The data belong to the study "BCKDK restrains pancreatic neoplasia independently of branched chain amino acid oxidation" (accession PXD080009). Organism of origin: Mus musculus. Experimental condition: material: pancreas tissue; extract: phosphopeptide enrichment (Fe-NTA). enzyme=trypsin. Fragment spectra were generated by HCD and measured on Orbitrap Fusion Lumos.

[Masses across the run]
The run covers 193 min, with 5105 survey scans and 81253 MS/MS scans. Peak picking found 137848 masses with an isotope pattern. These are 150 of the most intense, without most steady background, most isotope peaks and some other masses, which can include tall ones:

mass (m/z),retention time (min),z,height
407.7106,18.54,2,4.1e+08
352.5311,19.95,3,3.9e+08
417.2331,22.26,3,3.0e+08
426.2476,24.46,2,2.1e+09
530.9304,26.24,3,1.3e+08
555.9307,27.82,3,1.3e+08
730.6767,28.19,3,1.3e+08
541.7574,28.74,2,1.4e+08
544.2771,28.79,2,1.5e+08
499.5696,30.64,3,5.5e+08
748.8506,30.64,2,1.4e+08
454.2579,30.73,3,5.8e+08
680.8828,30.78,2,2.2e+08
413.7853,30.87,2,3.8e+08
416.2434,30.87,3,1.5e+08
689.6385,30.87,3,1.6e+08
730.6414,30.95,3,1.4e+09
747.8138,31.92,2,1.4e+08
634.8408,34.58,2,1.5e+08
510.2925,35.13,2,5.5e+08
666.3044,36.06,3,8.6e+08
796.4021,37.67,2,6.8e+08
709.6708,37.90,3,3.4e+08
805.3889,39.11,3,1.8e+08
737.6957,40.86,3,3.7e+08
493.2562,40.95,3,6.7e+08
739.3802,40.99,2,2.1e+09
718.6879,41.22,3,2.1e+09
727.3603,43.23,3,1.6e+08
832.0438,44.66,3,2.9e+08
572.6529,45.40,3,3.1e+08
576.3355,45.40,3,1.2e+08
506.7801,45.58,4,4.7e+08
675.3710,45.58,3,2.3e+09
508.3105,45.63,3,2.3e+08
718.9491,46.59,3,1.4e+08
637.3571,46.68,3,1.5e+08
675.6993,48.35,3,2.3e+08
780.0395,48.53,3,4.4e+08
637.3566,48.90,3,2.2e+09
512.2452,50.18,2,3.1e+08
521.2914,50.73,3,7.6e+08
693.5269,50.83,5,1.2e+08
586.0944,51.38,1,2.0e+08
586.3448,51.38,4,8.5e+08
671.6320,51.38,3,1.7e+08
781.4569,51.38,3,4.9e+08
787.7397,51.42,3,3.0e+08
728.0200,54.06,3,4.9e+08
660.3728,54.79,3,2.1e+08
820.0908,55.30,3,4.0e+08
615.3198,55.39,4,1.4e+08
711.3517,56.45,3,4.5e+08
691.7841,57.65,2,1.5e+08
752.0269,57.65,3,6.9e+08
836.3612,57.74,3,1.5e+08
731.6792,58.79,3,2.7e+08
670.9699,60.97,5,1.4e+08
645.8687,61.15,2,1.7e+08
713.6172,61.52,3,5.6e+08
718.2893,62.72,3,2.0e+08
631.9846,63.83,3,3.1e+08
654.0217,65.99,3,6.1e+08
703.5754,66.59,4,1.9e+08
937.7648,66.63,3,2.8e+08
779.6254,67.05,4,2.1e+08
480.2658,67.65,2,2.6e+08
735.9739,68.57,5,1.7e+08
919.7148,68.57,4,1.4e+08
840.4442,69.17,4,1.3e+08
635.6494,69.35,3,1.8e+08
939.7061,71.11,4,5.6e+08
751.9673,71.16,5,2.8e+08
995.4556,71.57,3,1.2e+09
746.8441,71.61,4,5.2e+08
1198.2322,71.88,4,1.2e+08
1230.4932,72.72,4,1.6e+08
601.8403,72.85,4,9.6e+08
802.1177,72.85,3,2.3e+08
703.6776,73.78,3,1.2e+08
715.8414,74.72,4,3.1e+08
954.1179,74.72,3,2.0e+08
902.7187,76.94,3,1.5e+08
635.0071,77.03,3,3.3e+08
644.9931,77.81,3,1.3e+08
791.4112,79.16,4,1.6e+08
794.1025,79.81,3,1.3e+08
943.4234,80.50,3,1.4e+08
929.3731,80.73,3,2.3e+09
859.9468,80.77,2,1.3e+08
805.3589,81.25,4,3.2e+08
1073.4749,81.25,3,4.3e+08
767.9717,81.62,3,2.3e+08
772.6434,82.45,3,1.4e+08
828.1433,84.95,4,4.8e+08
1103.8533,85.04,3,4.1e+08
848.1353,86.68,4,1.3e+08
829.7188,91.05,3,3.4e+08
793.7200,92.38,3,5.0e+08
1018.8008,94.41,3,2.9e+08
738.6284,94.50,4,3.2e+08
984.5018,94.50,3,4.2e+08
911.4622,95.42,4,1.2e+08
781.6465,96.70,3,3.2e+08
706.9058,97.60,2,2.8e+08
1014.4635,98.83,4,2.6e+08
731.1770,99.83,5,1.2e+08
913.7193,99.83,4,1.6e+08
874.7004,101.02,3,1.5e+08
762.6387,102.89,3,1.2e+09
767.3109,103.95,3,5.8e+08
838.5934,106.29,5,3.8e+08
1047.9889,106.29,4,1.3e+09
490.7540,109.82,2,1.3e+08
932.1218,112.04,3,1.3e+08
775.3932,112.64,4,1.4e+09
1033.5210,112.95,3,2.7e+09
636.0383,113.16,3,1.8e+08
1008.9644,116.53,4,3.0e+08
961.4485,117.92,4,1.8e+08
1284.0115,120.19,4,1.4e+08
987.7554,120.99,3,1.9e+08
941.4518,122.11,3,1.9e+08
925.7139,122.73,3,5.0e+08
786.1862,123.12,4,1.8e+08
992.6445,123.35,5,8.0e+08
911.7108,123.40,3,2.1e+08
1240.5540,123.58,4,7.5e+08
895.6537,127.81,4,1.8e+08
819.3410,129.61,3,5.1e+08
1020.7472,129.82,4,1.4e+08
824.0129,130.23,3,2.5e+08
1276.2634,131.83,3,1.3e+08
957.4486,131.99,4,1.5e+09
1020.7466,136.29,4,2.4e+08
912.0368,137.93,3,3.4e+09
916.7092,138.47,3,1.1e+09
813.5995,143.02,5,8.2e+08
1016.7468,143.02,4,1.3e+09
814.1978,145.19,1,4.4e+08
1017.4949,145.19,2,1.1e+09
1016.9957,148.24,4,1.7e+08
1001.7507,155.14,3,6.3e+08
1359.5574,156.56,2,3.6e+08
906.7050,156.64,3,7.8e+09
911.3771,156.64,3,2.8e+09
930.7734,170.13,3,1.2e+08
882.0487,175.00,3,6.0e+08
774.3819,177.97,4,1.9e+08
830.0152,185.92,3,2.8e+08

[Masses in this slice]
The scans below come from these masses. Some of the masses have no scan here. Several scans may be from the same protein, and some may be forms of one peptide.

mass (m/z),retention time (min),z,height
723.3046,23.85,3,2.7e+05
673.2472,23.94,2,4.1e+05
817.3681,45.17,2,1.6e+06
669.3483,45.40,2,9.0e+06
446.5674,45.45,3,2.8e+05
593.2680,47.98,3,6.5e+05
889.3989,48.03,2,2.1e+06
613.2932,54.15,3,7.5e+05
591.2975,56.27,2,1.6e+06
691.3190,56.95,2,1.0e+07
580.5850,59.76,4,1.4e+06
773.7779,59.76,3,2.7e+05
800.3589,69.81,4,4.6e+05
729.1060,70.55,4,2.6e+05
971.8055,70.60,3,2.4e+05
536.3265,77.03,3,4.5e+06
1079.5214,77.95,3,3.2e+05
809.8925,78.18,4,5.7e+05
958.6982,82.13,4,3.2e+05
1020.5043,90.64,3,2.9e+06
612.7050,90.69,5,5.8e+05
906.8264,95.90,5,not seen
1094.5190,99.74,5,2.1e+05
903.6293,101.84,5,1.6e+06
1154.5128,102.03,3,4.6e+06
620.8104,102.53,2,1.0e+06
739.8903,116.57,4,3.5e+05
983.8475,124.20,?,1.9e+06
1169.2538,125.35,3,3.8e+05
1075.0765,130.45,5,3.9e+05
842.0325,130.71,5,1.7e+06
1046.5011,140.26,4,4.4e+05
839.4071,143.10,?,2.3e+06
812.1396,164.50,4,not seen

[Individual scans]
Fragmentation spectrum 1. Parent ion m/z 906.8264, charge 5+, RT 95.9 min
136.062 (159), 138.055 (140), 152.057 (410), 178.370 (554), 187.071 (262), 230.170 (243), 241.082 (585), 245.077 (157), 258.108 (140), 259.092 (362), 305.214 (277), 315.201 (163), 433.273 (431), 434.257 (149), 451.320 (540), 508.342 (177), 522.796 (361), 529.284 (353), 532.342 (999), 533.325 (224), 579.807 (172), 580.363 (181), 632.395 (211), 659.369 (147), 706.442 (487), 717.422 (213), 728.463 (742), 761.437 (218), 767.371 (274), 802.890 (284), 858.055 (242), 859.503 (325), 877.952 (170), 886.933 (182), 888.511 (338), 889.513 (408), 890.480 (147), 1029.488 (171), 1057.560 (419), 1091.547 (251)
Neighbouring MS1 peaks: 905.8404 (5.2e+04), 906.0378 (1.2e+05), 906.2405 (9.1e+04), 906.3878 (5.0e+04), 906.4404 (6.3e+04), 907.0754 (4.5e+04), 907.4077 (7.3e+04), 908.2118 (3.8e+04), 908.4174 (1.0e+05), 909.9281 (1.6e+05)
Assignment: (+304.21)-QVPVMQGAGMQGASM(+15.99)QGGSQPGGFS(+79.97)PGQSQVTPQDHEK(+304.21), more likely than not or (+304.21)-QVPVMQGAGM(+15.99)QGAS(+79.97)MQGGSQPGGFSPGQSQVTPQDHEK(+304.21), less likely
The doubt is over which residue is modified.
Explained peaks (best match):
* 305.21 = tag ion
* 433.27 = b1
* 451.32 = y1
* 529.28 = y6^2+
* 532.34 = b2
* 579.81 = y7^2+
* 580.36 = y2
* 717.42 = y3
* 728.46 = b4
* 859.50 = b5
* 877.95 = y13^2+
* 1057.56 = y6
* 1091.55 = y18-H3PO4^2+

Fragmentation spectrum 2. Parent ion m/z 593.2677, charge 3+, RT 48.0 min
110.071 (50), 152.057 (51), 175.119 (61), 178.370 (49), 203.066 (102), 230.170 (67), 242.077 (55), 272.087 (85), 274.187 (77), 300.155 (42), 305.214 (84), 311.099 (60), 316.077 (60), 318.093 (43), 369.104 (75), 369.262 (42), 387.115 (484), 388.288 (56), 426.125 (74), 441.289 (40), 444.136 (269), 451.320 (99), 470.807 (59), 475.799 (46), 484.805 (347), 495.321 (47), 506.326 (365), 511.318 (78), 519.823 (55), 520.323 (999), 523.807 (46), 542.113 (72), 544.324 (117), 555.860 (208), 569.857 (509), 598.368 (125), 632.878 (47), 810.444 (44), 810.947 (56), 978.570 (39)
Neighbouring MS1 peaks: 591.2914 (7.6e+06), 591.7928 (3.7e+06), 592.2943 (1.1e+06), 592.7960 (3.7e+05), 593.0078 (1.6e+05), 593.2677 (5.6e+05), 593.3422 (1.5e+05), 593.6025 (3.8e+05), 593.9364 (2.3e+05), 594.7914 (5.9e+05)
Assignment: (+304.21)-K(+304.21)GSSAVGS(+79.97)DS(+79.97)D, almost certain
Explained peaks:
* 203.07 = y2-H3PO4
* 305.21 = tag ion
* 318.09 = y3-H3PO4
* 369.26 = b1^2+
* 441.29 = b3^2+
* 475.80 = b4-H2O^2+
* 484.81 = b4^2+
* 511.32 = b5-H2O^2+
* 520.32 = b5^2+
* 542.11 = y5-H3PO4
* 569.86 = b6^2+
* 598.37 = b7^2+
* 632.88 = b8-H3PO4^2+

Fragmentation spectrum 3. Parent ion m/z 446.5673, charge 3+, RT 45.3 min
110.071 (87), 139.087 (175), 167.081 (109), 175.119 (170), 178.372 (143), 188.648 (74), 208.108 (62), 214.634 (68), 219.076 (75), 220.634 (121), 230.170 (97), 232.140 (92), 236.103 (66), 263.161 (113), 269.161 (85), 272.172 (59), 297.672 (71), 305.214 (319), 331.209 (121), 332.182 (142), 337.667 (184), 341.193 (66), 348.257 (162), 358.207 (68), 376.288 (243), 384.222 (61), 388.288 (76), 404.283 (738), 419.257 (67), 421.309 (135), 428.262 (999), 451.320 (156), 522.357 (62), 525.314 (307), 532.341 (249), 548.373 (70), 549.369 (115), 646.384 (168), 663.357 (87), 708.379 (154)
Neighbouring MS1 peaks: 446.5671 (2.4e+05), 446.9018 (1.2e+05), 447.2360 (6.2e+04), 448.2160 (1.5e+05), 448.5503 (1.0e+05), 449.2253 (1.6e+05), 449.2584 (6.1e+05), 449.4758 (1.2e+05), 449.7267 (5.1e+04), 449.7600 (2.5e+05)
Assignment: (+304.21)-VQNS(+79.97)PPVGR, almost certain
Explained peaks:
* 175.12 = y1
* 214.63 = y4^2+
* 232.14 = y2
* 263.16 = y5^2+
* 297.67 = y6-H3PO4^2+
* 305.21 = tag ion
* 331.21 = y3
* 376.29 = a1
* 404.28 = b1
* 428.26 = y4
* 525.31 = y5
* 532.34 = b2
* 646.38 = b3
* 708.38 = y7-H3PO4

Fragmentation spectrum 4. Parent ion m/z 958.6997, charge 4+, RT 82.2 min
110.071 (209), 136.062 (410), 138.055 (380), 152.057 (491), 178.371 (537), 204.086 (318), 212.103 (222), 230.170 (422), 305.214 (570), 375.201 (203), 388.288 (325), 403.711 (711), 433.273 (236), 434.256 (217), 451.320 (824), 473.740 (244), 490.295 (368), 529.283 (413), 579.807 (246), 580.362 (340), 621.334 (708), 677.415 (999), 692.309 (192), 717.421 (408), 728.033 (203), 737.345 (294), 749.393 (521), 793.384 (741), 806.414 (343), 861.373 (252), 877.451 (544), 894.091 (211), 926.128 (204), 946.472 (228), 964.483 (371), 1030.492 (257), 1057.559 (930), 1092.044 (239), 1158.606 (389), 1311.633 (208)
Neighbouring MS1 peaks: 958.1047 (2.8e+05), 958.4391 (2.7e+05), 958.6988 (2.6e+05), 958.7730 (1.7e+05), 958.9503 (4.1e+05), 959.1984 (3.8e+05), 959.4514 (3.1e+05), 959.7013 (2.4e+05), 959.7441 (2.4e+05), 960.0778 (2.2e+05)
Assignment: (+304.21)-GAGMQGASMQGGSQPGGFS(+79.97)PGQSQVTPQDHEK(+304.21), about even or (+304.21)-GAGMQGASMQGGSQPGGFSPGQS(+79.97)QVTPQDHEK(+304.21), less likely or (+304.21)-GAGMQGASMQGGS(+79.97)QPGGFSPGQSQVTPQDHEK(+304.21), less likely
The doubt is over which residue is modified.
Explained peaks (best match):
* 110.07 = immonium H
* 212.10 = internal-PGG
* 305.21 = tag ion
* 433.27 = b2
* 451.32 = y1
* 490.30 = b3
* 529.28 = y6^2+
* 579.81 = y7^2+
* 580.36 = y2
* 621.33 = b4
* 717.42 = y3
* 749.39 = b5
* 806.41 = b6
* 877.45 = b7
* 946.47 = b8-H2O
* 964.48 = b8
* 1057.56 = y6
* 1158.61 = y7

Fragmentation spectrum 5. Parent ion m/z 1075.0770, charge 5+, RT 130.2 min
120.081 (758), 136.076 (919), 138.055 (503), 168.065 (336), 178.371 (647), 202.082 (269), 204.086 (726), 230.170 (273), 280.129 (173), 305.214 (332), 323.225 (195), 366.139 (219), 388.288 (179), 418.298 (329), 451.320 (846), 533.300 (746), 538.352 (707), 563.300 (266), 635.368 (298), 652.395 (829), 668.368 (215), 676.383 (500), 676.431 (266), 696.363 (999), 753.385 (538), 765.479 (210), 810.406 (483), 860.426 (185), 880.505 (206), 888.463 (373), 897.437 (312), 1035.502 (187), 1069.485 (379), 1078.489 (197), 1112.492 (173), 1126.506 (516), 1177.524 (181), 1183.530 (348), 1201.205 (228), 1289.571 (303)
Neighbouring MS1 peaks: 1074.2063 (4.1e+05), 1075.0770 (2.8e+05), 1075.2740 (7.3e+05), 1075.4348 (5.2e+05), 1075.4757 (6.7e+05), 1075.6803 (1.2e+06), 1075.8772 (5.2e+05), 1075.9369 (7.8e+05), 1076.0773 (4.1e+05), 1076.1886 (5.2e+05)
Assignment: (+304.21)-IEEPVS(+79.97)MEMDNHLSDK(+304.21)DESC(+57.02)YDNAEAAFSDDEEDLNSK(+304.21), about even or (+304.21)-IEEPVSMEMDNHLS(+79.97)DK(+304.21)DESC(+57.02)YDNAEAAFSDDEEDLNSK(+304.21), less likely
The doubt is over which residue is modified.
Explained peaks (best match):
* 120.08 = immonium F
* 136.08 = immonium Y
* 305.21 = tag ion
* 418.30 = b1
* 451.32 = y1
* 538.35 = y2
* 635.37 = y3-NH3
* 652.40 = y3
* 676.38 = b3
* 765.48 = y4
* 880.51 = y5
* 1078.49 = y17-H2O^2+

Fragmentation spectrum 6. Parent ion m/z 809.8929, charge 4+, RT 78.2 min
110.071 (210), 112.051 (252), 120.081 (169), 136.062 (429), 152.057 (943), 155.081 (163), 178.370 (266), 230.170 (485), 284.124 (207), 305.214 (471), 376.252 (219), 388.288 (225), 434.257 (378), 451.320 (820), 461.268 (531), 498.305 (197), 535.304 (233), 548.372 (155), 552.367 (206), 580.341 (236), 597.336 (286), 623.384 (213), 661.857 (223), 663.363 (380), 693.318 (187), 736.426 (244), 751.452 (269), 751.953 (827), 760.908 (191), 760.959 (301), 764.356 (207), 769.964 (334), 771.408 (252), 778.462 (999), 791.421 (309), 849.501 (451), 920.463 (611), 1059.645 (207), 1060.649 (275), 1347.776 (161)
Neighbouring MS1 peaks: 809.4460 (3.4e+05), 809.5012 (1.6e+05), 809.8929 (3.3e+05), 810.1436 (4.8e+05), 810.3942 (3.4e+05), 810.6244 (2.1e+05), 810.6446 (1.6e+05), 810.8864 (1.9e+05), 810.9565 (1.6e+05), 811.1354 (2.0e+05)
Assignment: (+304.21)-ETQQEPGEES(+79.97)PVPSEEHLAPETK(+304.21), highly likely
Explained peaks:
* 110.07 = immonium H
* 284.12 = internal-EPG
* 305.21 = tag ion
* 434.26 = b1
* 451.32 = y1
* 535.30 = b2
* 552.37 = y2
* 663.36 = b3
* 693.32 = internal-PSEEHL
* 771.41 = y11^2+
* 778.46 = y4
* 791.42 = b4
* 849.50 = y5
* 920.46 = b5

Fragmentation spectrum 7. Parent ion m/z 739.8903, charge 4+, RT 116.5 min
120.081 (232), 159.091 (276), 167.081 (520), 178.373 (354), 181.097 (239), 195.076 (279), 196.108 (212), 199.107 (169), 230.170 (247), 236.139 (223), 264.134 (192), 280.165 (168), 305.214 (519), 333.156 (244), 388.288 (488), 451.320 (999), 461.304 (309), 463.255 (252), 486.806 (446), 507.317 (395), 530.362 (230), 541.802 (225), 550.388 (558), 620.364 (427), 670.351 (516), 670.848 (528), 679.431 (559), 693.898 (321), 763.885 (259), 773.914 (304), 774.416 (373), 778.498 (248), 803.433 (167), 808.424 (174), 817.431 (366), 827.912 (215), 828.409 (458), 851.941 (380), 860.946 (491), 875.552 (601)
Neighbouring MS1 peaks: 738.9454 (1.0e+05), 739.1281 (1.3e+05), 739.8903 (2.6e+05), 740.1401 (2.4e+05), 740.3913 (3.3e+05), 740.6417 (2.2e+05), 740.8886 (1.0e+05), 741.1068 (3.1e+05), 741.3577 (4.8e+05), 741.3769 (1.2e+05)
Assignment: (+304.21)-EK(+304.21)FPEFC(+57.02)SSPS(+79.97)PPVEVK(+304.21), about even or (+304.21)-EK(+304.21)FPEFC(+57.02)SS(+79.97)PSPPVEVK(+304.21), less likely or (+304.21)-EK(+304.21)FPEFC(+57.02)S(+79.97)SPSPPVEVK(+304.21), less likely
The doubt is over which residue is modified.
Explained peaks (best match):
* 120.08 = immonium F
* 305.21 = tag ion
* 451.32 = y1
* 486.81 = y6^2+
* 507.32 = b3^2+
* 550.39 = y2
* 620.36 = b5^2+
* 679.43 = y3
* 693.90 = b6^2+
* 773.91 = b7^2+
* 774.42 = b7^2+ isotope
* 778.50 = y4
* 808.42 = b8-H2O^2+
* 817.43 = b8^2+
* 851.94 = b9-H2O^2+
* 860.95 = b9^2+
* 875.55 = y5

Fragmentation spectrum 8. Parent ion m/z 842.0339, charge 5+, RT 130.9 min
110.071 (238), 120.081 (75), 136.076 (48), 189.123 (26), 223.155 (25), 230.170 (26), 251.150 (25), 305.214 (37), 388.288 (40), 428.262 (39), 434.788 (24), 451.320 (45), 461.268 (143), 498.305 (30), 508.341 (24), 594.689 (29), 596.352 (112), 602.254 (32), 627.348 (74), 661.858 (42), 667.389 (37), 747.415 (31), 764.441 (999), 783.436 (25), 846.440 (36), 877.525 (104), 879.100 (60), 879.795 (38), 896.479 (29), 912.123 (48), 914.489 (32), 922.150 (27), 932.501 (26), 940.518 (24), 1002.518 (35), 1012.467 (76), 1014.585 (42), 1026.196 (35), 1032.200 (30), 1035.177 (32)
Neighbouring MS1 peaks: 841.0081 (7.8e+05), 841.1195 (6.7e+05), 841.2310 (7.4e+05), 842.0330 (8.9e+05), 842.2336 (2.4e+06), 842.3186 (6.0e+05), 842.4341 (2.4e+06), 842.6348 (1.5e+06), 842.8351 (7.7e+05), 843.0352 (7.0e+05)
Assignment: (+304.21)-SS(+79.97)PQLDPLRK(+304.21)S(+79.97)PTMEQAVQTASAHLPAPAPVGR, about even or (+304.21)-S(+79.97)SPQLDPLRK(+304.21)S(+79.97)PTMEQAVQTASAHLPAPAPVGR, less likely
The doubt is over which residue is modified.
Explained peaks (best match):
* 110.07 = immonium H
* 223.16 = internal-HL-CO
* 251.15 = internal-HL
* 305.21 = tag ion
* 428.26 = y4
* 461.27 = b2-H3PO4
* 596.35 = y6
* 667.39 = y7
* 747.42 = y8-NH3
* 764.44 = y8
* 877.53 = y9
* 879.10 = b17^3+
* 912.12 = b18^3+
* 914.49 = b6-H3PO4
* 940.52 = b11-H3PO4^2+
* 1012.47 = b6
* 1014.59 = y10

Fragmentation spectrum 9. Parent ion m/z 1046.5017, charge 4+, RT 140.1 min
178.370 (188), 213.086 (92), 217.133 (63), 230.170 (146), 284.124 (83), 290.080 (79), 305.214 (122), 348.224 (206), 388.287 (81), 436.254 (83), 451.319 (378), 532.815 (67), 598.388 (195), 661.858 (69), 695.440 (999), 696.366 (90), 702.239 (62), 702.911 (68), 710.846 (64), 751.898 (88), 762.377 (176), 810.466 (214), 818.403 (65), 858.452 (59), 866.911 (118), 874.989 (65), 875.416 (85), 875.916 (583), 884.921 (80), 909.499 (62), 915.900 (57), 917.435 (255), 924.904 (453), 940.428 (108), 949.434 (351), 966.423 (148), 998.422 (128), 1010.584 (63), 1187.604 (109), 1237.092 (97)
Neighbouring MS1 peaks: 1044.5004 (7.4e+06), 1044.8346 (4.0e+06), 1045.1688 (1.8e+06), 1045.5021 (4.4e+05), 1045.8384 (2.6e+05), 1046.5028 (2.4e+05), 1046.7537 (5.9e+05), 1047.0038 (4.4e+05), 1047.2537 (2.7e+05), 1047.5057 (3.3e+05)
Assignment: (+304.21)-MQES(+79.97)PK(+304.21)LSQQSYNFDPDAC(+57.02)EESLDPFK(+304.21), highly likely
Explained peaks:
* 284.12 = internal-PDA
* 305.21 = tag ion
* 348.22 = y3^2+
* 436.25 = b1
* 451.32 = y1
* 598.39 = y2
* 695.44 = y3
* 702.24 = internal-PDAC(+57.02)EE
* 702.91 = b7-H3PO4^2+
* 751.90 = b7^2+
* 762.38 = b4-H3PO4
* 810.47 = y4
* 1010.58 = y6
* 1187.60 = b15-H3PO4^2+

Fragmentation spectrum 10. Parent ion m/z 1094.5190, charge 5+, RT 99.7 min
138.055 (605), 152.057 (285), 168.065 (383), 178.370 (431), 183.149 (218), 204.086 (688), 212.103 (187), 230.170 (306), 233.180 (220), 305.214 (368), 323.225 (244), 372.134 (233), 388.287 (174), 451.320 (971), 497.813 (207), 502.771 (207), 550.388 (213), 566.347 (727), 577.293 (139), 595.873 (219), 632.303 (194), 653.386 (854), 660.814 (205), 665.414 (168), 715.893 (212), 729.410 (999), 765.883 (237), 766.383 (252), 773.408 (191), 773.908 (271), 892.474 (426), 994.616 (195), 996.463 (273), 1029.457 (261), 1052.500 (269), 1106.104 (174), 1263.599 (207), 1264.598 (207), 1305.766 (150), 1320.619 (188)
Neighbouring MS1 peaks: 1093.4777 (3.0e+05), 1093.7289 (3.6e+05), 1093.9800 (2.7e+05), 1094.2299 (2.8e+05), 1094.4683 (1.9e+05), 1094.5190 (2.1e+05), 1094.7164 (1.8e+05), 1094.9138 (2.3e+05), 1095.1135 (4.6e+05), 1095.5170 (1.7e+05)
Assignment: (+304.21)-QEK(+304.21)PVN(+0.98)GEDK(+304.21)GDS(+79.97)GVDTQNSEGNADEEDPLGPNC(+57.02)YYDK(+304.21), highly likely
Explained peaks:
* 212.10 = internal-PN
* 305.21 = tag ion
* 372.13 = internal-PNC(+57.02)
* 451.32 = y1
* 497.81 = b3^2+
* 566.35 = y2
* 595.87 = b5^2+
* 632.30 = y7^2+
* 653.39 = b6^2+
* 660.81 = y8^2+
* 729.41 = y3
* 765.88 = y10^2+
* 766.38 = y10^2+ isotope
* 892.47 = y4
* 994.62 = b3
* 1052.50 = y5
* 1106.10 = b12^2+
* 1263.60 = y7
* 1264.60 = y7 isotope
* 1305.77 = b6
* 1320.62 = y8

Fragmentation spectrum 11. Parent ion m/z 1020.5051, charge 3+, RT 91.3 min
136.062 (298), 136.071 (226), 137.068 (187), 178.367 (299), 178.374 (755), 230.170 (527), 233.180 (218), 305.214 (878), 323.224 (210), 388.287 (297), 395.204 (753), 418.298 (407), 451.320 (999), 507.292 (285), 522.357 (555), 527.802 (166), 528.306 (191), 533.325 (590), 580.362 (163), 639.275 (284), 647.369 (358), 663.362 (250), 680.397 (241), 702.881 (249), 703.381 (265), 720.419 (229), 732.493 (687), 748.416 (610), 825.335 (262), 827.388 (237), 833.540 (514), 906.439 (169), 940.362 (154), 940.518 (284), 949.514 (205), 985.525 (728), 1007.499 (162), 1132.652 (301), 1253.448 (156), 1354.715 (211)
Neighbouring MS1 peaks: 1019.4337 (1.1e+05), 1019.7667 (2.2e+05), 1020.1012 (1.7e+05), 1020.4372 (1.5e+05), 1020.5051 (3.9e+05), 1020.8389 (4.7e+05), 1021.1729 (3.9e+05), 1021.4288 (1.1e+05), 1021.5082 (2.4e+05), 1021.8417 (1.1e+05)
Assignment: (+304.21)-LDNTPAS(+79.97)PPRS(+79.97)PTEPSDTPIAK(+304.21), highly likely or (+304.21)-LDNTPAS(+79.97)PPRSPT(+79.97)EPSDTPIAK(+304.21), less likely
The doubt is over which residue is modified.
Explained peaks (best match):
* 305.21 = tag ion
* 418.30 = b1
* 451.32 = y1
* 522.36 = y2
* 533.33 = b2
* 647.37 = b3
* 720.42 = a4
* 732.49 = y4
* 748.42 = b4
* 833.54 = y5
* 985.53 = b7-H3PO4
* 1132.65 = y8

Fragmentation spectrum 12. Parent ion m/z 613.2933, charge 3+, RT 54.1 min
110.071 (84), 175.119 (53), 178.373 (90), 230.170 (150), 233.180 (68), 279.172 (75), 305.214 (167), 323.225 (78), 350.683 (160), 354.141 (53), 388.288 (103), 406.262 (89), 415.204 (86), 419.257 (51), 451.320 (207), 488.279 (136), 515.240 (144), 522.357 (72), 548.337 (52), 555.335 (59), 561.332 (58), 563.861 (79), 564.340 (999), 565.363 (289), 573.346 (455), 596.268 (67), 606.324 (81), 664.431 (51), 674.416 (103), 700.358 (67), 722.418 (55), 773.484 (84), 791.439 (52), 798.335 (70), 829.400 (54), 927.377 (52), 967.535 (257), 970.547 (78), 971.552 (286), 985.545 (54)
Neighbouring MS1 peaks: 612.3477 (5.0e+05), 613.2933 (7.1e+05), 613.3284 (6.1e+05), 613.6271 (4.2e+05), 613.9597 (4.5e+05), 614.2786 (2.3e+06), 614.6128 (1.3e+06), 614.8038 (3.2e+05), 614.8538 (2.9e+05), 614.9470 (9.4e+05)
Assignment: (+304.21)-NS(+79.97)PDEC(+57.02)SVNK(+304.21), almost certain
Explained peaks:
* 305.21 = tag ion
* 419.26 = b1
* 451.32 = y1
* 488.28 = b2-H3PO4
* 548.34 = y2-NH3
* 565.36 = y2
* 664.43 = y3
* 700.36 = b4-H3PO4
* 798.34 = b4
* 829.40 = b5-H3PO4
* 927.38 = b5

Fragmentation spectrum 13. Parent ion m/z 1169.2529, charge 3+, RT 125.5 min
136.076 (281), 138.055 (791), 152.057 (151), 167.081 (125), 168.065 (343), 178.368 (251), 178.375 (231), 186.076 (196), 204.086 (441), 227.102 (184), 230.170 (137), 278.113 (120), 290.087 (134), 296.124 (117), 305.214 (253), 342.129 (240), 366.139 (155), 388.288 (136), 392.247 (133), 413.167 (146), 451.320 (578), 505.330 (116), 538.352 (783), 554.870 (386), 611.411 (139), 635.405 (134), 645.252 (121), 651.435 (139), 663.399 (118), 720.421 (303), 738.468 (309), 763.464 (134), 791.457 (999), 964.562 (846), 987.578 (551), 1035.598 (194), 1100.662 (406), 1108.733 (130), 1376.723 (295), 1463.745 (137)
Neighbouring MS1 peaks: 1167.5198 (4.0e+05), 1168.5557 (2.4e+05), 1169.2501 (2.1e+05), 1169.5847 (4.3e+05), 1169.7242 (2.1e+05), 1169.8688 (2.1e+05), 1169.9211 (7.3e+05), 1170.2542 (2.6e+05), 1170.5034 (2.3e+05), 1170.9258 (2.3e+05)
Assignment: (+304.21)-SLGTGAPVIES(+79.97)PYGESISPEDAPESISK(+304.21), highly likely or (+304.21)-SLGTGAPVIESPYGES(+79.97)ISPEDAPESISK(+304.21), less likely
The doubt is over which residue is modified.
Explained peaks (best match):
* 136.08 = immonium Y
* 227.10 = internal-PE
* 305.21 = tag ion
* 342.13 = internal-PED
* 392.25 = b1
* 413.17 = internal-PEDA
* 451.32 = y1
* 505.33 = b2
* 538.35 = y2
* 635.41 = a4
* 651.44 = y3
* 663.40 = b4
* 720.42 = b5
* 738.47 = y4
* 763.46 = a6
* 791.46 = b6
* 964.56 = y6
* 987.58 = b8
* 1035.60 = y7
* 1100.66 = b9
* 1376.72 = y10
* 1463.75 = y11

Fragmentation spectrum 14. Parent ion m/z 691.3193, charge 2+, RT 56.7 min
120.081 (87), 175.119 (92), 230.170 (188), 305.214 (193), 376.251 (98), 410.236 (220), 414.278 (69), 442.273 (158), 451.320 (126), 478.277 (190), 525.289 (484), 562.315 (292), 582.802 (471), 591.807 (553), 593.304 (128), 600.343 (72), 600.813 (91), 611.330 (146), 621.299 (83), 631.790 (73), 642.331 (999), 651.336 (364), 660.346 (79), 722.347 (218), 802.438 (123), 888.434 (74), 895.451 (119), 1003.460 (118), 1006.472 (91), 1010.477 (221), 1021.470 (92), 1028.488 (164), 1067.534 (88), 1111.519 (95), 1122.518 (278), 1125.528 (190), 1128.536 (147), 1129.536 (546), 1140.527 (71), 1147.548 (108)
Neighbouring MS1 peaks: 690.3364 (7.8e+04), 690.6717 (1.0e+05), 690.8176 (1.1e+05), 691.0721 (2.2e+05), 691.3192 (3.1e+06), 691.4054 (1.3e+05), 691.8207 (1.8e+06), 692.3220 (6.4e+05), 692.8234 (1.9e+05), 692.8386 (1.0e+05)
Assignment: no confident match

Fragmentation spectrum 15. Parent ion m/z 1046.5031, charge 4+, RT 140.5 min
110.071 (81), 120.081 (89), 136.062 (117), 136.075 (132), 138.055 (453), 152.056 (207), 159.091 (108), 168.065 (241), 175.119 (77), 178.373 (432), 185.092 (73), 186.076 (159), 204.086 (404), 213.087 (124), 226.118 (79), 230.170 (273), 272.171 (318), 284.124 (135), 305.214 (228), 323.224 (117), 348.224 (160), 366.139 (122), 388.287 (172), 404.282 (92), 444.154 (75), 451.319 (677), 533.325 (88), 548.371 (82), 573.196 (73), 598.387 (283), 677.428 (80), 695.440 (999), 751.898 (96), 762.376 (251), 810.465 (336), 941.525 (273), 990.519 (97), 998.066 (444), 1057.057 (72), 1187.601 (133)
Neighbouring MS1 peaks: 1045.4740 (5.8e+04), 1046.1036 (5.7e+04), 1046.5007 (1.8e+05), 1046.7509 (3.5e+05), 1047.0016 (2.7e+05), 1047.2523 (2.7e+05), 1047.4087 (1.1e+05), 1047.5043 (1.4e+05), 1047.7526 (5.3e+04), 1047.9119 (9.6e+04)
Same precursor as scan 9 and at about the same time. The peaks in common include scan 9's b7^2+, y1, y2, y3, y3^2+ and y4.
Assignment: (+304.21)-MQES(+79.97)PK(+304.21)LSQQSYNFDPDAC(+57.02)EESLDPFK(+304.21), highly likely
Explained peaks:
* 120.08 = immonium F
* 136.08 = immonium Y
* 284.12 = internal-PDA
* 305.21 = tag ion
* 348.22 = y3^2+
* 444.15 = internal-PDAC(+57.02)
* 451.32 = y1
* 573.20 = internal-PDAC(+57.02)E
* 598.39 = y2
* 677.43 = y3-H2O
* 695.44 = y3
* 751.90 = b7^2+
* 762.38 = b4-H3PO4
* 810.47 = y4
* 1187.60 = b15-H3PO4^2+

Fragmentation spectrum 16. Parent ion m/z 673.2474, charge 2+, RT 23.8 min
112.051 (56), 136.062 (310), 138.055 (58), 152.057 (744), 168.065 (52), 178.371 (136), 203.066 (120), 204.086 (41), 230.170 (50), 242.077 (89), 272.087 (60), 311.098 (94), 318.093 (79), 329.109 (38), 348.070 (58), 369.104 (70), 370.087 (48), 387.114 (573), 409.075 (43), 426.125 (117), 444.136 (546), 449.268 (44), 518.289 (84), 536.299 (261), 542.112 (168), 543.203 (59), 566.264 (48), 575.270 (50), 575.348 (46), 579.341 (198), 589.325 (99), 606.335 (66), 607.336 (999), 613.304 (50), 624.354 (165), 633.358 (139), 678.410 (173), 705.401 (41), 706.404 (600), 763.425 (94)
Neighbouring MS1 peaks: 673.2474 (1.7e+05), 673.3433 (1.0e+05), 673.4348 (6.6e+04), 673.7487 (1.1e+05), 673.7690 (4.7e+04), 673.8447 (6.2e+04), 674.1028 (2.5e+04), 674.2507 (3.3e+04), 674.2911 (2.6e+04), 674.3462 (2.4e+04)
Assignment: (+304.21)-GSSAVGS(+79.97)DS(+79.97)D, almost certain
Explained peaks:
* 203.07 = y2-H3PO4
* 318.09 = y3-H3PO4
* 449.27 = b2
* 518.29 = b3-H2O
* 536.30 = b3
* 542.11 = y5-H3PO4
* 579.34 = a4
* 589.33 = b4-H2O
* 607.34 = b4
* 678.41 = a5
* 706.40 = b5
* 763.43 = b6

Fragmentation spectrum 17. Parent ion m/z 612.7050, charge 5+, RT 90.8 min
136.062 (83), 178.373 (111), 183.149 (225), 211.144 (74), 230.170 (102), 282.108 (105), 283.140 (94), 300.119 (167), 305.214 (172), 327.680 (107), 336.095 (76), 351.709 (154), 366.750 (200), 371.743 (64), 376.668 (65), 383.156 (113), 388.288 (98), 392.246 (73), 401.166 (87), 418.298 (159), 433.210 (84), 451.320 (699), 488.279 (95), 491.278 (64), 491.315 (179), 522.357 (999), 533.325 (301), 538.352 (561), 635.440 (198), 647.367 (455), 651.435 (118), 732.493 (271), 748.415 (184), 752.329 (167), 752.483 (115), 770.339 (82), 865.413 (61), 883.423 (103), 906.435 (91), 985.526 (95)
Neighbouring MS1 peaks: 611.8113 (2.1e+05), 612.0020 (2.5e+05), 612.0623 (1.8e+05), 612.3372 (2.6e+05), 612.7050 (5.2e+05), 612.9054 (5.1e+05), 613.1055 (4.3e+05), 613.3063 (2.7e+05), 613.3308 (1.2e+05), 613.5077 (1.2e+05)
Assignment: (+304.21)-LDNTPAS(+79.97)PPRS(+79.97)PTEPSDTPIAK(+304.21), about even or (+304.21)-LDNTPAS(+79.97)PPRSPTEPSDT(+79.97)PIAK(+304.21), less likely or (+304.21)-LDNTPAS(+79.97)PPRSPTEPS(+79.97)DTPIAK(+304.21), less likely or (+304.21)-LDNTPAS(+79.97)PPRSPT(+79.97)EPSDTPIAK(+304.21), less likely
The doubt is over which residue is modified.
Explained peaks (best match):
* 183.15 = internal-PI-CO
* 211.14 = internal-PI
* 282.11 = internal-PSD-H2O
* 300.12 = internal-PSD
* 305.21 = tag ion
* 336.10 = internal-PAS(+79.97)
* 366.75 = y4^2+
* 401.17 = internal-PSDT
* 418.30 = b1
* 451.32 = y1
* 522.36 = y2
* 533.33 = b2
* 635.44 = y3
* 647.37 = b3
* 732.49 = y4
* 748.42 = b4
* 985.53 = b7-H3PO4

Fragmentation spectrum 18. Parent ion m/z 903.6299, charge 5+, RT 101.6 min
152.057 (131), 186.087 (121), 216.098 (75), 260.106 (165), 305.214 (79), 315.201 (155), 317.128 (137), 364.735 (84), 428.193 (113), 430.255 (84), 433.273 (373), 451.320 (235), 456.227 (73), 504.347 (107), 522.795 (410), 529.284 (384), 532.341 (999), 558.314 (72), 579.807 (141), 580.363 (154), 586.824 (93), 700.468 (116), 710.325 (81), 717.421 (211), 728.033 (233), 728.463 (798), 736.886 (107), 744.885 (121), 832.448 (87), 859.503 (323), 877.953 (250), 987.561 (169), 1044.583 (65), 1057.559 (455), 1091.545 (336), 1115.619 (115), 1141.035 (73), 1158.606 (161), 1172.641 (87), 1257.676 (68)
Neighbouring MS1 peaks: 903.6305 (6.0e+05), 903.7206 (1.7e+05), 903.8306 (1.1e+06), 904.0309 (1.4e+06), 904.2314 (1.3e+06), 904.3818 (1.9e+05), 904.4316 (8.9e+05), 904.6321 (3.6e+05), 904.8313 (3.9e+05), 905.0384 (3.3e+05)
Assignment: (+304.21)-QVPVMQGAGMQGASMQGGSQPGGFS(+79.97)PGQSQVTPQDHEK(+304.21), more likely than not
Explained peaks:
* 186.09 = internal-QG
* 216.10 = internal-SQ
* 260.11 = internal-MQ
* 305.21 = tag ion
* 317.13 = internal-MQG
* 433.27 = b1
* 451.32 = y1
* 456.23 = internal-PVMQ
* 504.35 = a2
* 529.28 = y6^2+
* 532.34 = b2
* 579.81 = y7^2+
* 580.36 = y2
* 700.47 = a4
* 717.42 = y3
* 728.46 = b4
* 736.89 = y10^2+
* 832.45 = y4
* 859.50 = b5
* 877.95 = y13^2+
* 987.56 = b6
* 1044.58 = b7
* 1057.56 = y6
* 1091.55 = y18-H3PO4^2+
* 1115.62 = b8
* 1158.61 = y7
* 1172.64 = b9
* 1257.68 = y8

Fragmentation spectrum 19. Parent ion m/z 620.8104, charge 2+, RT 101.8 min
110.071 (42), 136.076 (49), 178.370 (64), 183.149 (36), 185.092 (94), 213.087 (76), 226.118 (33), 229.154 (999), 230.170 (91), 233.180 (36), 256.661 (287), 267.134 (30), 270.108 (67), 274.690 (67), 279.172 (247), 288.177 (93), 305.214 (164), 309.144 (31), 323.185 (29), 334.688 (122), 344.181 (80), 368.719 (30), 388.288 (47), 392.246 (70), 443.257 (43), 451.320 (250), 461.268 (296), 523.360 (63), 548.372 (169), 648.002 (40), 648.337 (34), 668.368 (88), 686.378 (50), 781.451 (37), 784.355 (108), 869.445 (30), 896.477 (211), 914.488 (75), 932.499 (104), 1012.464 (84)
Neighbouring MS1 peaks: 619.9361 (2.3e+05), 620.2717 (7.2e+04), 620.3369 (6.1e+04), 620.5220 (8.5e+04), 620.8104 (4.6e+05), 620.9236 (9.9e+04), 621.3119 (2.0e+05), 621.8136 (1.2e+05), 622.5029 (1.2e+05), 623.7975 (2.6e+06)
Assignment: (+304.21)-SS(+79.97)PQLDPL, almost certain
Explained peaks:
* 229.15 = y2
* 305.21 = tag ion
* 344.18 = y3
* 392.25 = b1
* 461.27 = b2-H3PO4
* 686.38 = b4-H3PO4
* 784.36 = b4
* 914.49 = b6-H3PO4
* 1012.46 = b6

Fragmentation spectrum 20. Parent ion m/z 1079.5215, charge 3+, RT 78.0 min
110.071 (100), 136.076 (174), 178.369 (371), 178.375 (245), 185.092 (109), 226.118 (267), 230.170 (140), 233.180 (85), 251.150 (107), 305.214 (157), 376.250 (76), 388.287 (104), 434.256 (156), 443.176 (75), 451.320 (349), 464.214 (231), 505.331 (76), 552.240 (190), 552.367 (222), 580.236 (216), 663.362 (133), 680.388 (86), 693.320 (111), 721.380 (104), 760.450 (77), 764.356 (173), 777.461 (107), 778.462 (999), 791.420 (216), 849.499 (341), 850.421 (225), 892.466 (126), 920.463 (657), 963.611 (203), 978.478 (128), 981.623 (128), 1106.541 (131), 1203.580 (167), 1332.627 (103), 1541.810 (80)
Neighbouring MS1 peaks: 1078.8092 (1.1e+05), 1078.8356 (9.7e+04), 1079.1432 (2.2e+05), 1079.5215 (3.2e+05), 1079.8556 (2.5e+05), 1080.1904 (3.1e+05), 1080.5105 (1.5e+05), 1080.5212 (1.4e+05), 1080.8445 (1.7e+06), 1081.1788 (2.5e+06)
The same neutral mass as scan 6, at another charge and at about the same time. Recurring here: that scan's b1, b3, b4, b5, y1, y2, y4 and y5.
Assignment: (+304.21)-ETQQEPGEES(+79.97)PVPSEEHLAPETK(+304.21), almost certain
Explained peaks:
* 110.07 = immonium H
* 185.09 = internal-PS
* 251.15 = internal-HL
* 305.21 = tag ion
* 434.26 = b1
* 443.18 = internal-PSEE
* 451.32 = y1
* 552.37 = y2
* 580.24 = internal-PSEEH
* 663.36 = b3
* 693.32 = internal-PSEEHL
* 760.45 = y4-H2O
* 778.46 = y4
* 791.42 = b4
* 849.50 = y5
* 892.47 = a5
* 920.46 = b5
* 1203.58 = b8
* 1332.63 = b9
* 1541.81 = y11

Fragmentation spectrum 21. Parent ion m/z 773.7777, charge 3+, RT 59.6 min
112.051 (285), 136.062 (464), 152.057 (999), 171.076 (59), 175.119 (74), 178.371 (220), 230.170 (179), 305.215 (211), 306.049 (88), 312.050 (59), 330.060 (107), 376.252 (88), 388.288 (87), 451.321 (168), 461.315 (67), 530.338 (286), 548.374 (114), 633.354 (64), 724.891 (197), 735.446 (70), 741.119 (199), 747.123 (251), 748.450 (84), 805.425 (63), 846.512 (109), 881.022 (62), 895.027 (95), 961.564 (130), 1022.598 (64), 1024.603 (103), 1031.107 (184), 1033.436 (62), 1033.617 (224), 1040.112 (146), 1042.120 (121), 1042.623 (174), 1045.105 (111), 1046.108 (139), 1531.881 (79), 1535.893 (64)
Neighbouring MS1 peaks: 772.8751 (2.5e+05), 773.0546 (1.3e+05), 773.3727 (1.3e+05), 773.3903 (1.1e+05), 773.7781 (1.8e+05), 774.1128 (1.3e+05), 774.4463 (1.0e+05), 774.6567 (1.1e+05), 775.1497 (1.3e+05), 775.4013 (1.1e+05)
Assignment: (+304.21)-RS(+79.97)PVPARPLPPTSQK(+304.21), highly likely
Explained peaks:
* 305.22 = tag ion
* 451.32 = y1
* 461.32 = b1
* 530.34 = b2-H3PO4
* 741.12 = prec-H3PO4^3+
* 748.45 = y11^2+
* 846.51 = y13^2+
* 881.02 = y14-H3PO4^2+
* 961.56 = y6

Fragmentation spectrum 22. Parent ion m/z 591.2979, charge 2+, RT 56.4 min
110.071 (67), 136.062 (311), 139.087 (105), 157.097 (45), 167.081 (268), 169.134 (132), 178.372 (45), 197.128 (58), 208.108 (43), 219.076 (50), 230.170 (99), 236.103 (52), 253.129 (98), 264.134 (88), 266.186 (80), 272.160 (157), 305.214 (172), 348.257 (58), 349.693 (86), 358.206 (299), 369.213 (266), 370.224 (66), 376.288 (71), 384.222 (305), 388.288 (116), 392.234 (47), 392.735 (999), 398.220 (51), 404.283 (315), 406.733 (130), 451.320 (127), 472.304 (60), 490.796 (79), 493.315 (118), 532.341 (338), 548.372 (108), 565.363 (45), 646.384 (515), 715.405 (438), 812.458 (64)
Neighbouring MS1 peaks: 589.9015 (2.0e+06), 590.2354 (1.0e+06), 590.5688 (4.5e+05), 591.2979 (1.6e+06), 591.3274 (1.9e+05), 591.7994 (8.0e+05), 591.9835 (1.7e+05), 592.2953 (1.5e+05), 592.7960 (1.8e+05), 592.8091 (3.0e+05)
Relative to scan 3, this peptide measures about 156.10 Da lighter. Recurring here: scan 3's b1, b2 and b3. Shifted by that mass: that scan's y4 to 272.16 (y3 here), y5 to 369.21 (y4 here).
Assignment: (+304.21)-VQNS(+79.97)PPVG, almost certain
Explained peaks:
* 157.10 = y2-H2O
* 272.16 = y3
* 305.21 = tag ion
* 369.21 = y4
* 376.29 = a1
* 404.28 = b1
* 532.34 = b2
* 646.38 = b3
* 715.41 = b4-H3PO4
* 812.46 = b5-H3PO4

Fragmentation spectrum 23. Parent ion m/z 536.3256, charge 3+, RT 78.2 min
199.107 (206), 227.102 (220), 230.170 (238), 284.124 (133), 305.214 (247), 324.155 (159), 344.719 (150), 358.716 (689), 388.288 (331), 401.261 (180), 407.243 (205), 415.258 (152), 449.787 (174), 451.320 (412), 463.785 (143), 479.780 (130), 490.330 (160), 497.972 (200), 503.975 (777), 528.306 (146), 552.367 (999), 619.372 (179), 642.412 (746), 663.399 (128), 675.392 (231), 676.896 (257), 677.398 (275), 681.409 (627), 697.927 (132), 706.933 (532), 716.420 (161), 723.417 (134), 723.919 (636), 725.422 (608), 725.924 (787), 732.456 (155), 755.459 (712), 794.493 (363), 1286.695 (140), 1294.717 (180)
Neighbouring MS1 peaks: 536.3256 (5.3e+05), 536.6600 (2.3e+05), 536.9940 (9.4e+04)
Assignment: (+304.21)-LNSPLTPEK(+304.21), more likely than not or (+304.21)-LNSPLPTEK(+304.21), less likely
These differ by one swap of neighbours.
Explained peaks (best match):
* 305.21 = tag ion
* 451.32 = y1
* 619.37 = b3
* 716.42 = b4

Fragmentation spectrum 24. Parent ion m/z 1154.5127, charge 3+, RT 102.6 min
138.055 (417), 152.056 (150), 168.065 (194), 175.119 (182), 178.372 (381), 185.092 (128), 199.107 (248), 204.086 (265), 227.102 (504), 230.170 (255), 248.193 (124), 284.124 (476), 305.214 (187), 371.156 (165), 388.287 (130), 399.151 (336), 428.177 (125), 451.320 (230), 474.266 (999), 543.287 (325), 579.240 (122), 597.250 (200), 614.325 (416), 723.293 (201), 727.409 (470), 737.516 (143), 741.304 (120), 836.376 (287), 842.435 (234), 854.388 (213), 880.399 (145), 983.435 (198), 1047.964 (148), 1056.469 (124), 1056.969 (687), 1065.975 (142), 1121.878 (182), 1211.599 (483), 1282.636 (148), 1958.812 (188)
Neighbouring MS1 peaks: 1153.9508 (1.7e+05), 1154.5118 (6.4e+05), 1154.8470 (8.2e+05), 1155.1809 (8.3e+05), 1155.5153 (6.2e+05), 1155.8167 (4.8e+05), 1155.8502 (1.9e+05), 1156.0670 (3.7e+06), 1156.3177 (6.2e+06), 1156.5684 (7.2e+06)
Assignment: (+42.01)-ALPEGPTDGSLPEGDSSPSSGTAGPSQDLAS(+79.97)PTTR, highly likely
Explained peaks:
* 175.12 = y1
* 284.12 = internal-PEG
* 371.16 = internal-GPTD
* 399.15 = internal-PEGD
* 428.18 = internal-PSQD
* 474.27 = y4
* 543.29 = y5-H3PO4
* 597.25 = internal-PEGPTD
* 614.33 = y6-H3PO4
* 727.41 = y7-H3PO4
* 842.44 = y8-H3PO4
* 880.40 = b9
* 983.44 = y20-H2O^2+
* 1211.60 = y12-H3PO4
* 1282.64 = y13-H3PO4

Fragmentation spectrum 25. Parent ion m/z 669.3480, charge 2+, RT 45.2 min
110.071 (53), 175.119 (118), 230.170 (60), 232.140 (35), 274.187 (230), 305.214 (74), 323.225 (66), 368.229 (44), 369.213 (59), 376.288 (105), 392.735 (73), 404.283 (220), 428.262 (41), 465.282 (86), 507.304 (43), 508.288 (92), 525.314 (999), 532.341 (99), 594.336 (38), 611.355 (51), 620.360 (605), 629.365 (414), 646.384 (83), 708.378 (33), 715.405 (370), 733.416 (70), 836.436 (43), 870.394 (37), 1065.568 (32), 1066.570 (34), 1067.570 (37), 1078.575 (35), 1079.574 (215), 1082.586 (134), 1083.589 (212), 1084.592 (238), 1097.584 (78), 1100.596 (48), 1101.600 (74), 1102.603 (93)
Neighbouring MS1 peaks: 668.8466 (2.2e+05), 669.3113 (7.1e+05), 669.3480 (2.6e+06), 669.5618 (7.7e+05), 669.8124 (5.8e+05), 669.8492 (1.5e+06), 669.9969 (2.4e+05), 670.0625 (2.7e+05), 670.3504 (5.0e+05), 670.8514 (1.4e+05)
The same neutral mass as scan 3, at another charge and at about the same time. The peaks in common include that scan's b1, b2, b3, y1, y2, y4 and y5.
Assignment: (+304.21)-VQNS(+79.97)PPVGR, almost certain
Explained peaks:
* 175.12 = y1
* 232.14 = y2
* 305.21 = tag ion
* 376.29 = a1
* 404.28 = b1
* 428.26 = y4
* 508.29 = y5-NH3
* 525.31 = y5
* 532.34 = b2
* 594.34 = y6-H3PO4
* 620.36 = prec-H3PO4^2+
* 646.38 = b3
* 708.38 = y7-H3PO4
* 715.41 = b4-H3PO4
* 836.44 = y8-H3PO4

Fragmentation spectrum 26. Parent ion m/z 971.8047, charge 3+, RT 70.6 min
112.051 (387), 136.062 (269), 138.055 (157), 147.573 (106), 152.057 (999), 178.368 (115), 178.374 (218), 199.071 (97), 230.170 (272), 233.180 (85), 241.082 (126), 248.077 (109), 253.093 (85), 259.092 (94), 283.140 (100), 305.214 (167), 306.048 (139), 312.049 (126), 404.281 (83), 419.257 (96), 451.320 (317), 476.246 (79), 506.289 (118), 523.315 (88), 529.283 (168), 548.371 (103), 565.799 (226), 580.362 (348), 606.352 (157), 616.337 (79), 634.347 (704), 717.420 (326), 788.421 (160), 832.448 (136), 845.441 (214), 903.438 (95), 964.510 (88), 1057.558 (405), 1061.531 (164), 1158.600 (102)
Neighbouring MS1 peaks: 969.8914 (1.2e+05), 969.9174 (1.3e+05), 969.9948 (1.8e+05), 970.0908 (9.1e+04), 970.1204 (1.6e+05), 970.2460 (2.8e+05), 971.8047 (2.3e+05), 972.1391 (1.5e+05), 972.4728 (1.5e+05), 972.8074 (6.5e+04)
Assignment: (+304.21)-GGSQPGGFS(+79.97)PGQSQVTPQDHEK(+304.21), highly likely or (+304.21)-GGSQPGGFSPGQS(+79.97)QVTPQDHEK(+304.21), less likely
The doubt is over which residue is modified.
Explained peaks (best match):
* 253.09 = internal-DH
* 283.14 = internal-QPG
* 305.21 = tag ion
* 419.26 = b2
* 451.32 = y1
* 506.29 = b3
* 529.28 = y6^2+
* 580.36 = y2
* 606.35 = a4
* 616.34 = b4-H2O
* 634.35 = b4
* 717.42 = y3
* 788.42 = b6
* 832.45 = y4
* 845.44 = b7
* 1057.56 = y6
* 1061.53 = b9-H3PO4
* 1158.60 = y7

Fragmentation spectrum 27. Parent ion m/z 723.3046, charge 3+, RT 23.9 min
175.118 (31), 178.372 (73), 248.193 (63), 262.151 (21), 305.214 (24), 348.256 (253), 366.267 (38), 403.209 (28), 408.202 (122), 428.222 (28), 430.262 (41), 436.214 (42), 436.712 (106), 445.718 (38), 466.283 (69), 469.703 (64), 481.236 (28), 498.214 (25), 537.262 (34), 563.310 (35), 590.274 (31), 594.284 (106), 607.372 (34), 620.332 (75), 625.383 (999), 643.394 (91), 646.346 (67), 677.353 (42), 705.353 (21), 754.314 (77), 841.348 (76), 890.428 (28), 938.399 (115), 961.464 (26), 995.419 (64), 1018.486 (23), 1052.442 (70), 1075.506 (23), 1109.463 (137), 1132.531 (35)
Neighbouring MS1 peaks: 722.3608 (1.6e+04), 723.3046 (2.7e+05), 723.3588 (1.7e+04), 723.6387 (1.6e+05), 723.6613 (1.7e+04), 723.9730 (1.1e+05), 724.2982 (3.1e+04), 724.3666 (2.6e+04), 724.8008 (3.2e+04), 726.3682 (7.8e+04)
Assignment: (+304.21)-SGGGGGSS(+79.97)GAGGGPSC(+57.02)GTSSSR, about even or (+304.21)-SGGGGGS(+79.97)SGAGGGPSC(+57.02)GTSSSR, about even
The doubt is over which residue is modified.
Explained peaks (best match):
* 175.12 = y1
* 262.15 = y2
* 305.21 = tag ion
* 436.21 = y4
* 469.70 = y9^2+
* 498.21 = y10^2+
* 537.26 = y5
* 563.31 = b4
* 594.28 = y6
* 620.33 = b5
* 677.35 = b6
* 754.31 = y7
* 841.35 = y8
* 890.43 = b9-H3PO4
* 938.40 = y9
* 961.46 = b10-H3PO4
* 995.42 = y10
* 1018.49 = b11-H3PO4
* 1052.44 = y11
* 1075.51 = b12-H3PO4
* 1109.46 = y12
* 1132.53 = b13-H3PO4

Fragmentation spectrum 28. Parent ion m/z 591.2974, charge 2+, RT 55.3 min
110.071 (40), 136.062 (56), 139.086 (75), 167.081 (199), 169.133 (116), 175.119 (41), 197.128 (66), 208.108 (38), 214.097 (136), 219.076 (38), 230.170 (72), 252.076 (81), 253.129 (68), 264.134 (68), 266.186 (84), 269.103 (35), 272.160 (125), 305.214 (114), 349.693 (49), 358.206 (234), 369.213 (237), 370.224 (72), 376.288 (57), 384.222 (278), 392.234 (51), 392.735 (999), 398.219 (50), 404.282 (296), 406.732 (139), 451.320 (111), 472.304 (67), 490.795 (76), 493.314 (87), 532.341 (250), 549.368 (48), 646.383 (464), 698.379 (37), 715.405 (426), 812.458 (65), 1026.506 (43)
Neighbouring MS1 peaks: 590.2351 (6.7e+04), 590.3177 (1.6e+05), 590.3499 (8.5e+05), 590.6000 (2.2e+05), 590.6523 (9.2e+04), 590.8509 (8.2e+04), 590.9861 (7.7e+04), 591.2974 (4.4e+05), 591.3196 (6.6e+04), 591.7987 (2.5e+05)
The same precursor as scan 22. Recurring here: that scan's b1, b2, b3, y3 and y4.
Assignment: (+304.21)-VQNS(+79.97)PPVG, almost certain
Explained peaks:
* 272.16 = y3
* 305.21 = tag ion
* 369.21 = y4
* 376.29 = a1
* 404.28 = b1
* 532.34 = b2
* 646.38 = b3
* 715.41 = b4-H3PO4
* 812.46 = b5-H3PO4

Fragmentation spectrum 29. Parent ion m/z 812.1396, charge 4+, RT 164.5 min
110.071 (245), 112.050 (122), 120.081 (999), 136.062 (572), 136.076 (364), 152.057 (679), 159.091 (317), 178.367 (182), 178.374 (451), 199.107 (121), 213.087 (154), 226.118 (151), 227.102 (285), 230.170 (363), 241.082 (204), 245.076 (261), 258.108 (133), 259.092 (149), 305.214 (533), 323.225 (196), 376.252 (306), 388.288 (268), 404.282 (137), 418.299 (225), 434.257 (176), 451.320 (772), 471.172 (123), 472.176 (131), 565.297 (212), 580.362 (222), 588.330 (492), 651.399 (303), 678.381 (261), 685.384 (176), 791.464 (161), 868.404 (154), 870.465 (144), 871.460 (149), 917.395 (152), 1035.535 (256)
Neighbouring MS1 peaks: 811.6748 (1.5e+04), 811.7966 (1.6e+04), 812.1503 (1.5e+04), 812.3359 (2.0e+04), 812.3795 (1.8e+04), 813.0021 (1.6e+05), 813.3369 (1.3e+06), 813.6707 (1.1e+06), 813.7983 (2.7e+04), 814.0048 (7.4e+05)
Assignment: (+304.21)-APDPWFS(+79.97)TYDSTC(+57.02)QIAQEIAEK(+304.21), about even or (+304.21)-APDPWFSTY(+79.97)DSTC(+57.02)QIAQEIAEK(+304.21), less likely or (+304.21)-APDPWFSTYDS(+79.97)TC(+57.02)QIAQEIAEK(+304.21), less likely or (+304.21)-APDPWFST(+79.97)YDSTC(+57.02)QIAQEIAEK(+304.21), less likely
The doubt is over which residue is modified.
Explained peaks (best match):
* 120.08 = immonium F
* 136.08 = immonium Y
* 159.09 = immonium W
* 305.21 = tag ion
* 376.25 = b1
* 451.32 = y1
* 580.36 = y2
* 588.33 = b3
* 651.40 = y3
* 685.38 = b4
* 871.46 = b5

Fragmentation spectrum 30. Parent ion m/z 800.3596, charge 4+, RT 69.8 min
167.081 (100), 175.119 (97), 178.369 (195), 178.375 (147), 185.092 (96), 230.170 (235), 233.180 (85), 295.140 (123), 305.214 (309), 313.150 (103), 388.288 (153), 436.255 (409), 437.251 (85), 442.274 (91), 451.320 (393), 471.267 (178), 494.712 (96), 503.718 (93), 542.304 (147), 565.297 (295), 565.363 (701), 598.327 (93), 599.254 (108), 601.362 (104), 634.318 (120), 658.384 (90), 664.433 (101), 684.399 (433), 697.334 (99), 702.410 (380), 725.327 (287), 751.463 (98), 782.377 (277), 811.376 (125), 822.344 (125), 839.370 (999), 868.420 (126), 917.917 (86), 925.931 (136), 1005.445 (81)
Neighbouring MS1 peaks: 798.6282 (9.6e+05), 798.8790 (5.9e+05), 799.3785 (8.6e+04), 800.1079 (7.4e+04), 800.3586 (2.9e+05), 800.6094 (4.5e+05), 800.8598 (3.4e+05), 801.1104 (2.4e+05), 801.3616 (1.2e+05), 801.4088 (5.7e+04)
Relative to scan 12, this peptide measures about 1360.55 Da heavier. Shared peaks include that scan's y1, y2 and y3.
Assignment: (+304.21)-MEC(+57.02)NPSQVN(+0.98)GS(+79.97)RNSPDEC(+57.02)SVNK(+304.21), highly likely
Explained peaks:
* 167.08 = internal-PS-H2O
* 185.09 = internal-PS
* 295.14 = internal-PSQ-H2O
* 305.21 = tag ion
* 313.15 = internal-PSQ
* 436.26 = b1
* 451.32 = y1
* 565.30 = b2
* 565.36 = y2
* 664.43 = y3
* 697.33 = a3
* 725.33 = b3
* 751.46 = y4
* 811.38 = a4
* 822.34 = b4-NH3
* 839.37 = b4
* 868.42 = y13-H3PO4^2+
* 925.93 = y14-H3PO4^2+
* 1005.45 = b6-H2O

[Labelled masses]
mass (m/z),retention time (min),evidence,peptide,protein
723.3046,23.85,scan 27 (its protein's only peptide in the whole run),(+304.21)-SGGGGGSS(+79.97)GAGGGPSC(+57.02)GTSSSR (site uncertain),Spcs2 (rests on one peptide)
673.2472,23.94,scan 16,(+304.21)-GSSAVGS(+79.97)DS(+79.97)D,Ints3
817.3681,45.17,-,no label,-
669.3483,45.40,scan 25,(+304.21)-VQNS(+79.97)PPVGR,Tacc2
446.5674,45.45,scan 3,(+304.21)-VQNS(+79.97)PPVGR,Tacc2
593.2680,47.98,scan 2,(+304.21)-K(+304.21)GSSAVGS(+79.97)DS(+79.97)D,Ints3
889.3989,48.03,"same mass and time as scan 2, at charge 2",(+304.21)-K(+304.21)GSSAVGS(+79.97)DS(+79.97)D,Ints3
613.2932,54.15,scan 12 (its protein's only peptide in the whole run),(+304.21)-NS(+79.97)PDEC(+57.02)SVNK(+304.21),Erg (rests on one peptide)
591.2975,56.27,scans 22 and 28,(+304.21)-VQNS(+79.97)PPVG,Tacc2
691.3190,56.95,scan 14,no label,-
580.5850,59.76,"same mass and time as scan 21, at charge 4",(+304.21)-RS(+79.97)PVPARPLPPTSQK(+304.21),Lsm14a
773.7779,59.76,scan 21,(+304.21)-RS(+79.97)PVPARPLPPTSQK(+304.21),Lsm14a
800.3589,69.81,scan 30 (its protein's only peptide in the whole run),(+304.21)-MEC(+57.02)NPSQVN(+0.98)GS(+79.97)RNSPDEC(+57.02)SVNK(+304.21),Erg (rests on one peptide)
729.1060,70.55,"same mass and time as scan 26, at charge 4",(+304.21)-GGSQPGGFS(+79.97)PGQSQVTPQDHEK(+304.21) (site uncertain),Cstf2
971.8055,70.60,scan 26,(+304.21)-GGSQPGGFS(+79.97)PGQSQVTPQDHEK(+304.21) (site uncertain),Cstf2
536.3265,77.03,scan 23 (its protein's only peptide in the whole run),(+304.21)-LNSPLTPEK(+304.21) (uncertain),"Aox1, if the peptide is right (rests on one peptide)"
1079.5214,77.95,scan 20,(+304.21)-ETQQEPGEES(+79.97)PVPSEEHLAPETK(+304.21),Tacc2
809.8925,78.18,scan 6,(+304.21)-ETQQEPGEES(+79.97)PVPSEEHLAPETK(+304.21),Tacc2
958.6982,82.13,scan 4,(+304.21)-GAGMQGASMQGGSQPGGFS(+79.97)PGQSQVTPQDHEK(+304.21) (site uncertain),Cstf2
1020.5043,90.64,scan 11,(+304.21)-LDNTPAS(+79.97)PPRS(+79.97)PTEPSDTPIAK(+304.21) (site uncertain),Tacc2
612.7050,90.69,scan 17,(+304.21)-LDNTPAS(+79.97)PPRS(+79.97)PTEPSDTPIAK(+304.21) (only a guess),"Tacc2, if the peptide is right"
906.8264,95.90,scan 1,(+304.21)-QVPVMQGAGMQGASM(+15.99)QGGSQPGGFS(+79.97)PGQSQVTPQDHEK(+304.21) (uncertain),"Cstf2, if the peptide is right"
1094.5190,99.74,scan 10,(+304.21)-QEK(+304.21)PVN(+0.98)GEDK(+304.21)GDS(+79.97)GVDTQNSEGNADEEDPLGPNC(+57.02)YYDK(+304.21),Lsm14a
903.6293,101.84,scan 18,(+304.21)-QVPVMQGAGMQGASMQGGSQPGGFS(+79.97)PGQSQVTPQDHEK(+304.21) (uncertain),"Cstf2, if the peptide is right"
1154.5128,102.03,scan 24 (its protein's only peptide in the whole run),(+42.01)-ALPEGPTDGSLPEGDSSPSSGTAGPSQDLAS(+79.97)PTTR,Cabp2 (rests on one peptide)
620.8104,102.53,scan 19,(+304.21)-SS(+79.97)PQLDPL,Lsm14a
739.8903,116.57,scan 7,(+304.21)-EK(+304.21)FPEFC(+57.02)SSPS(+79.97)PPVEVK(+304.21) (site uncertain),Ints3
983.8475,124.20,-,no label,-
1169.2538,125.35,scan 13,(+304.21)-SLGTGAPVIES(+79.97)PYGESISPEDAPESISK(+304.21) (site uncertain),Cstf2
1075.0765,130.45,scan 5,(+304.21)-IEEPVS(+79.97)MEMDNHLSDK(+304.21)DESC(+57.02)YDNAEAAFSDDEEDLNSK(+304.21) (only a guess),"Ints3, if the peptide is right"
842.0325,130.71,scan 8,(+304.21)-SS(+79.97)PQLDPLRK(+304.21)S(+79.97)PTMEQAVQTASAHLPAPAPVGR (uncertain),"Lsm14a, if the peptide is right"
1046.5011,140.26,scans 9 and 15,(+304.21)-MQES(+79.97)PK(+304.21)LSQQSYNFDPDAC(+57.02)EESLDPFK(+304.21),Tacc2
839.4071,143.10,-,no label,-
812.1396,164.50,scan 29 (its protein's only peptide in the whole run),(+304.21)-APDPWFS(+79.97)TYDSTC(+57.02)QIAQEIAEK(+304.21) (only a guess),"Stx8, if the peptide is right (rests on one peptide)"

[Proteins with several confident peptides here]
- Scans 2, 7 and 16: 3 peptides of Integrator complex subunit 3 (Ints3, Q7TPD0). These scans cover residues 490-506 and 1031-1041 of its 1041 residues. Scan 5 may belong here too.
- Scans 3, 6, 9, 11, 15, 20, 22, 25 and 28: 5 peptides of Transforming acidic coiled-coil-containing protein 2 (Tacc2, Q9JJG0). These scans cover residues 345-367, 416-424, 504-525 and 549-575 of its 1149 residues. Scan 17 may belong here too.
- Scans 4, 13 and 26: 3 peptides of Cleavage stimulation factor subunit 2 (Cstf2, Q8BIQ5). These scans cover residues 103-130 and 509-540 of its 580 residues. Scans 1 and 18 may belong here too.
- Scans 10, 19 and 21: 3 peptides of Protein LSM14 homolog A (Lsm14a, Q8K2F8). These scans cover residues 182-189, 215-229 and 327-364 of its 462 residues. Scan 8 may belong here too.
- Scans 12 and 30: 2 peptides of Transcriptional regulator ERG (Erg, P81270). These scans cover residues 75-96 of its 486 residues.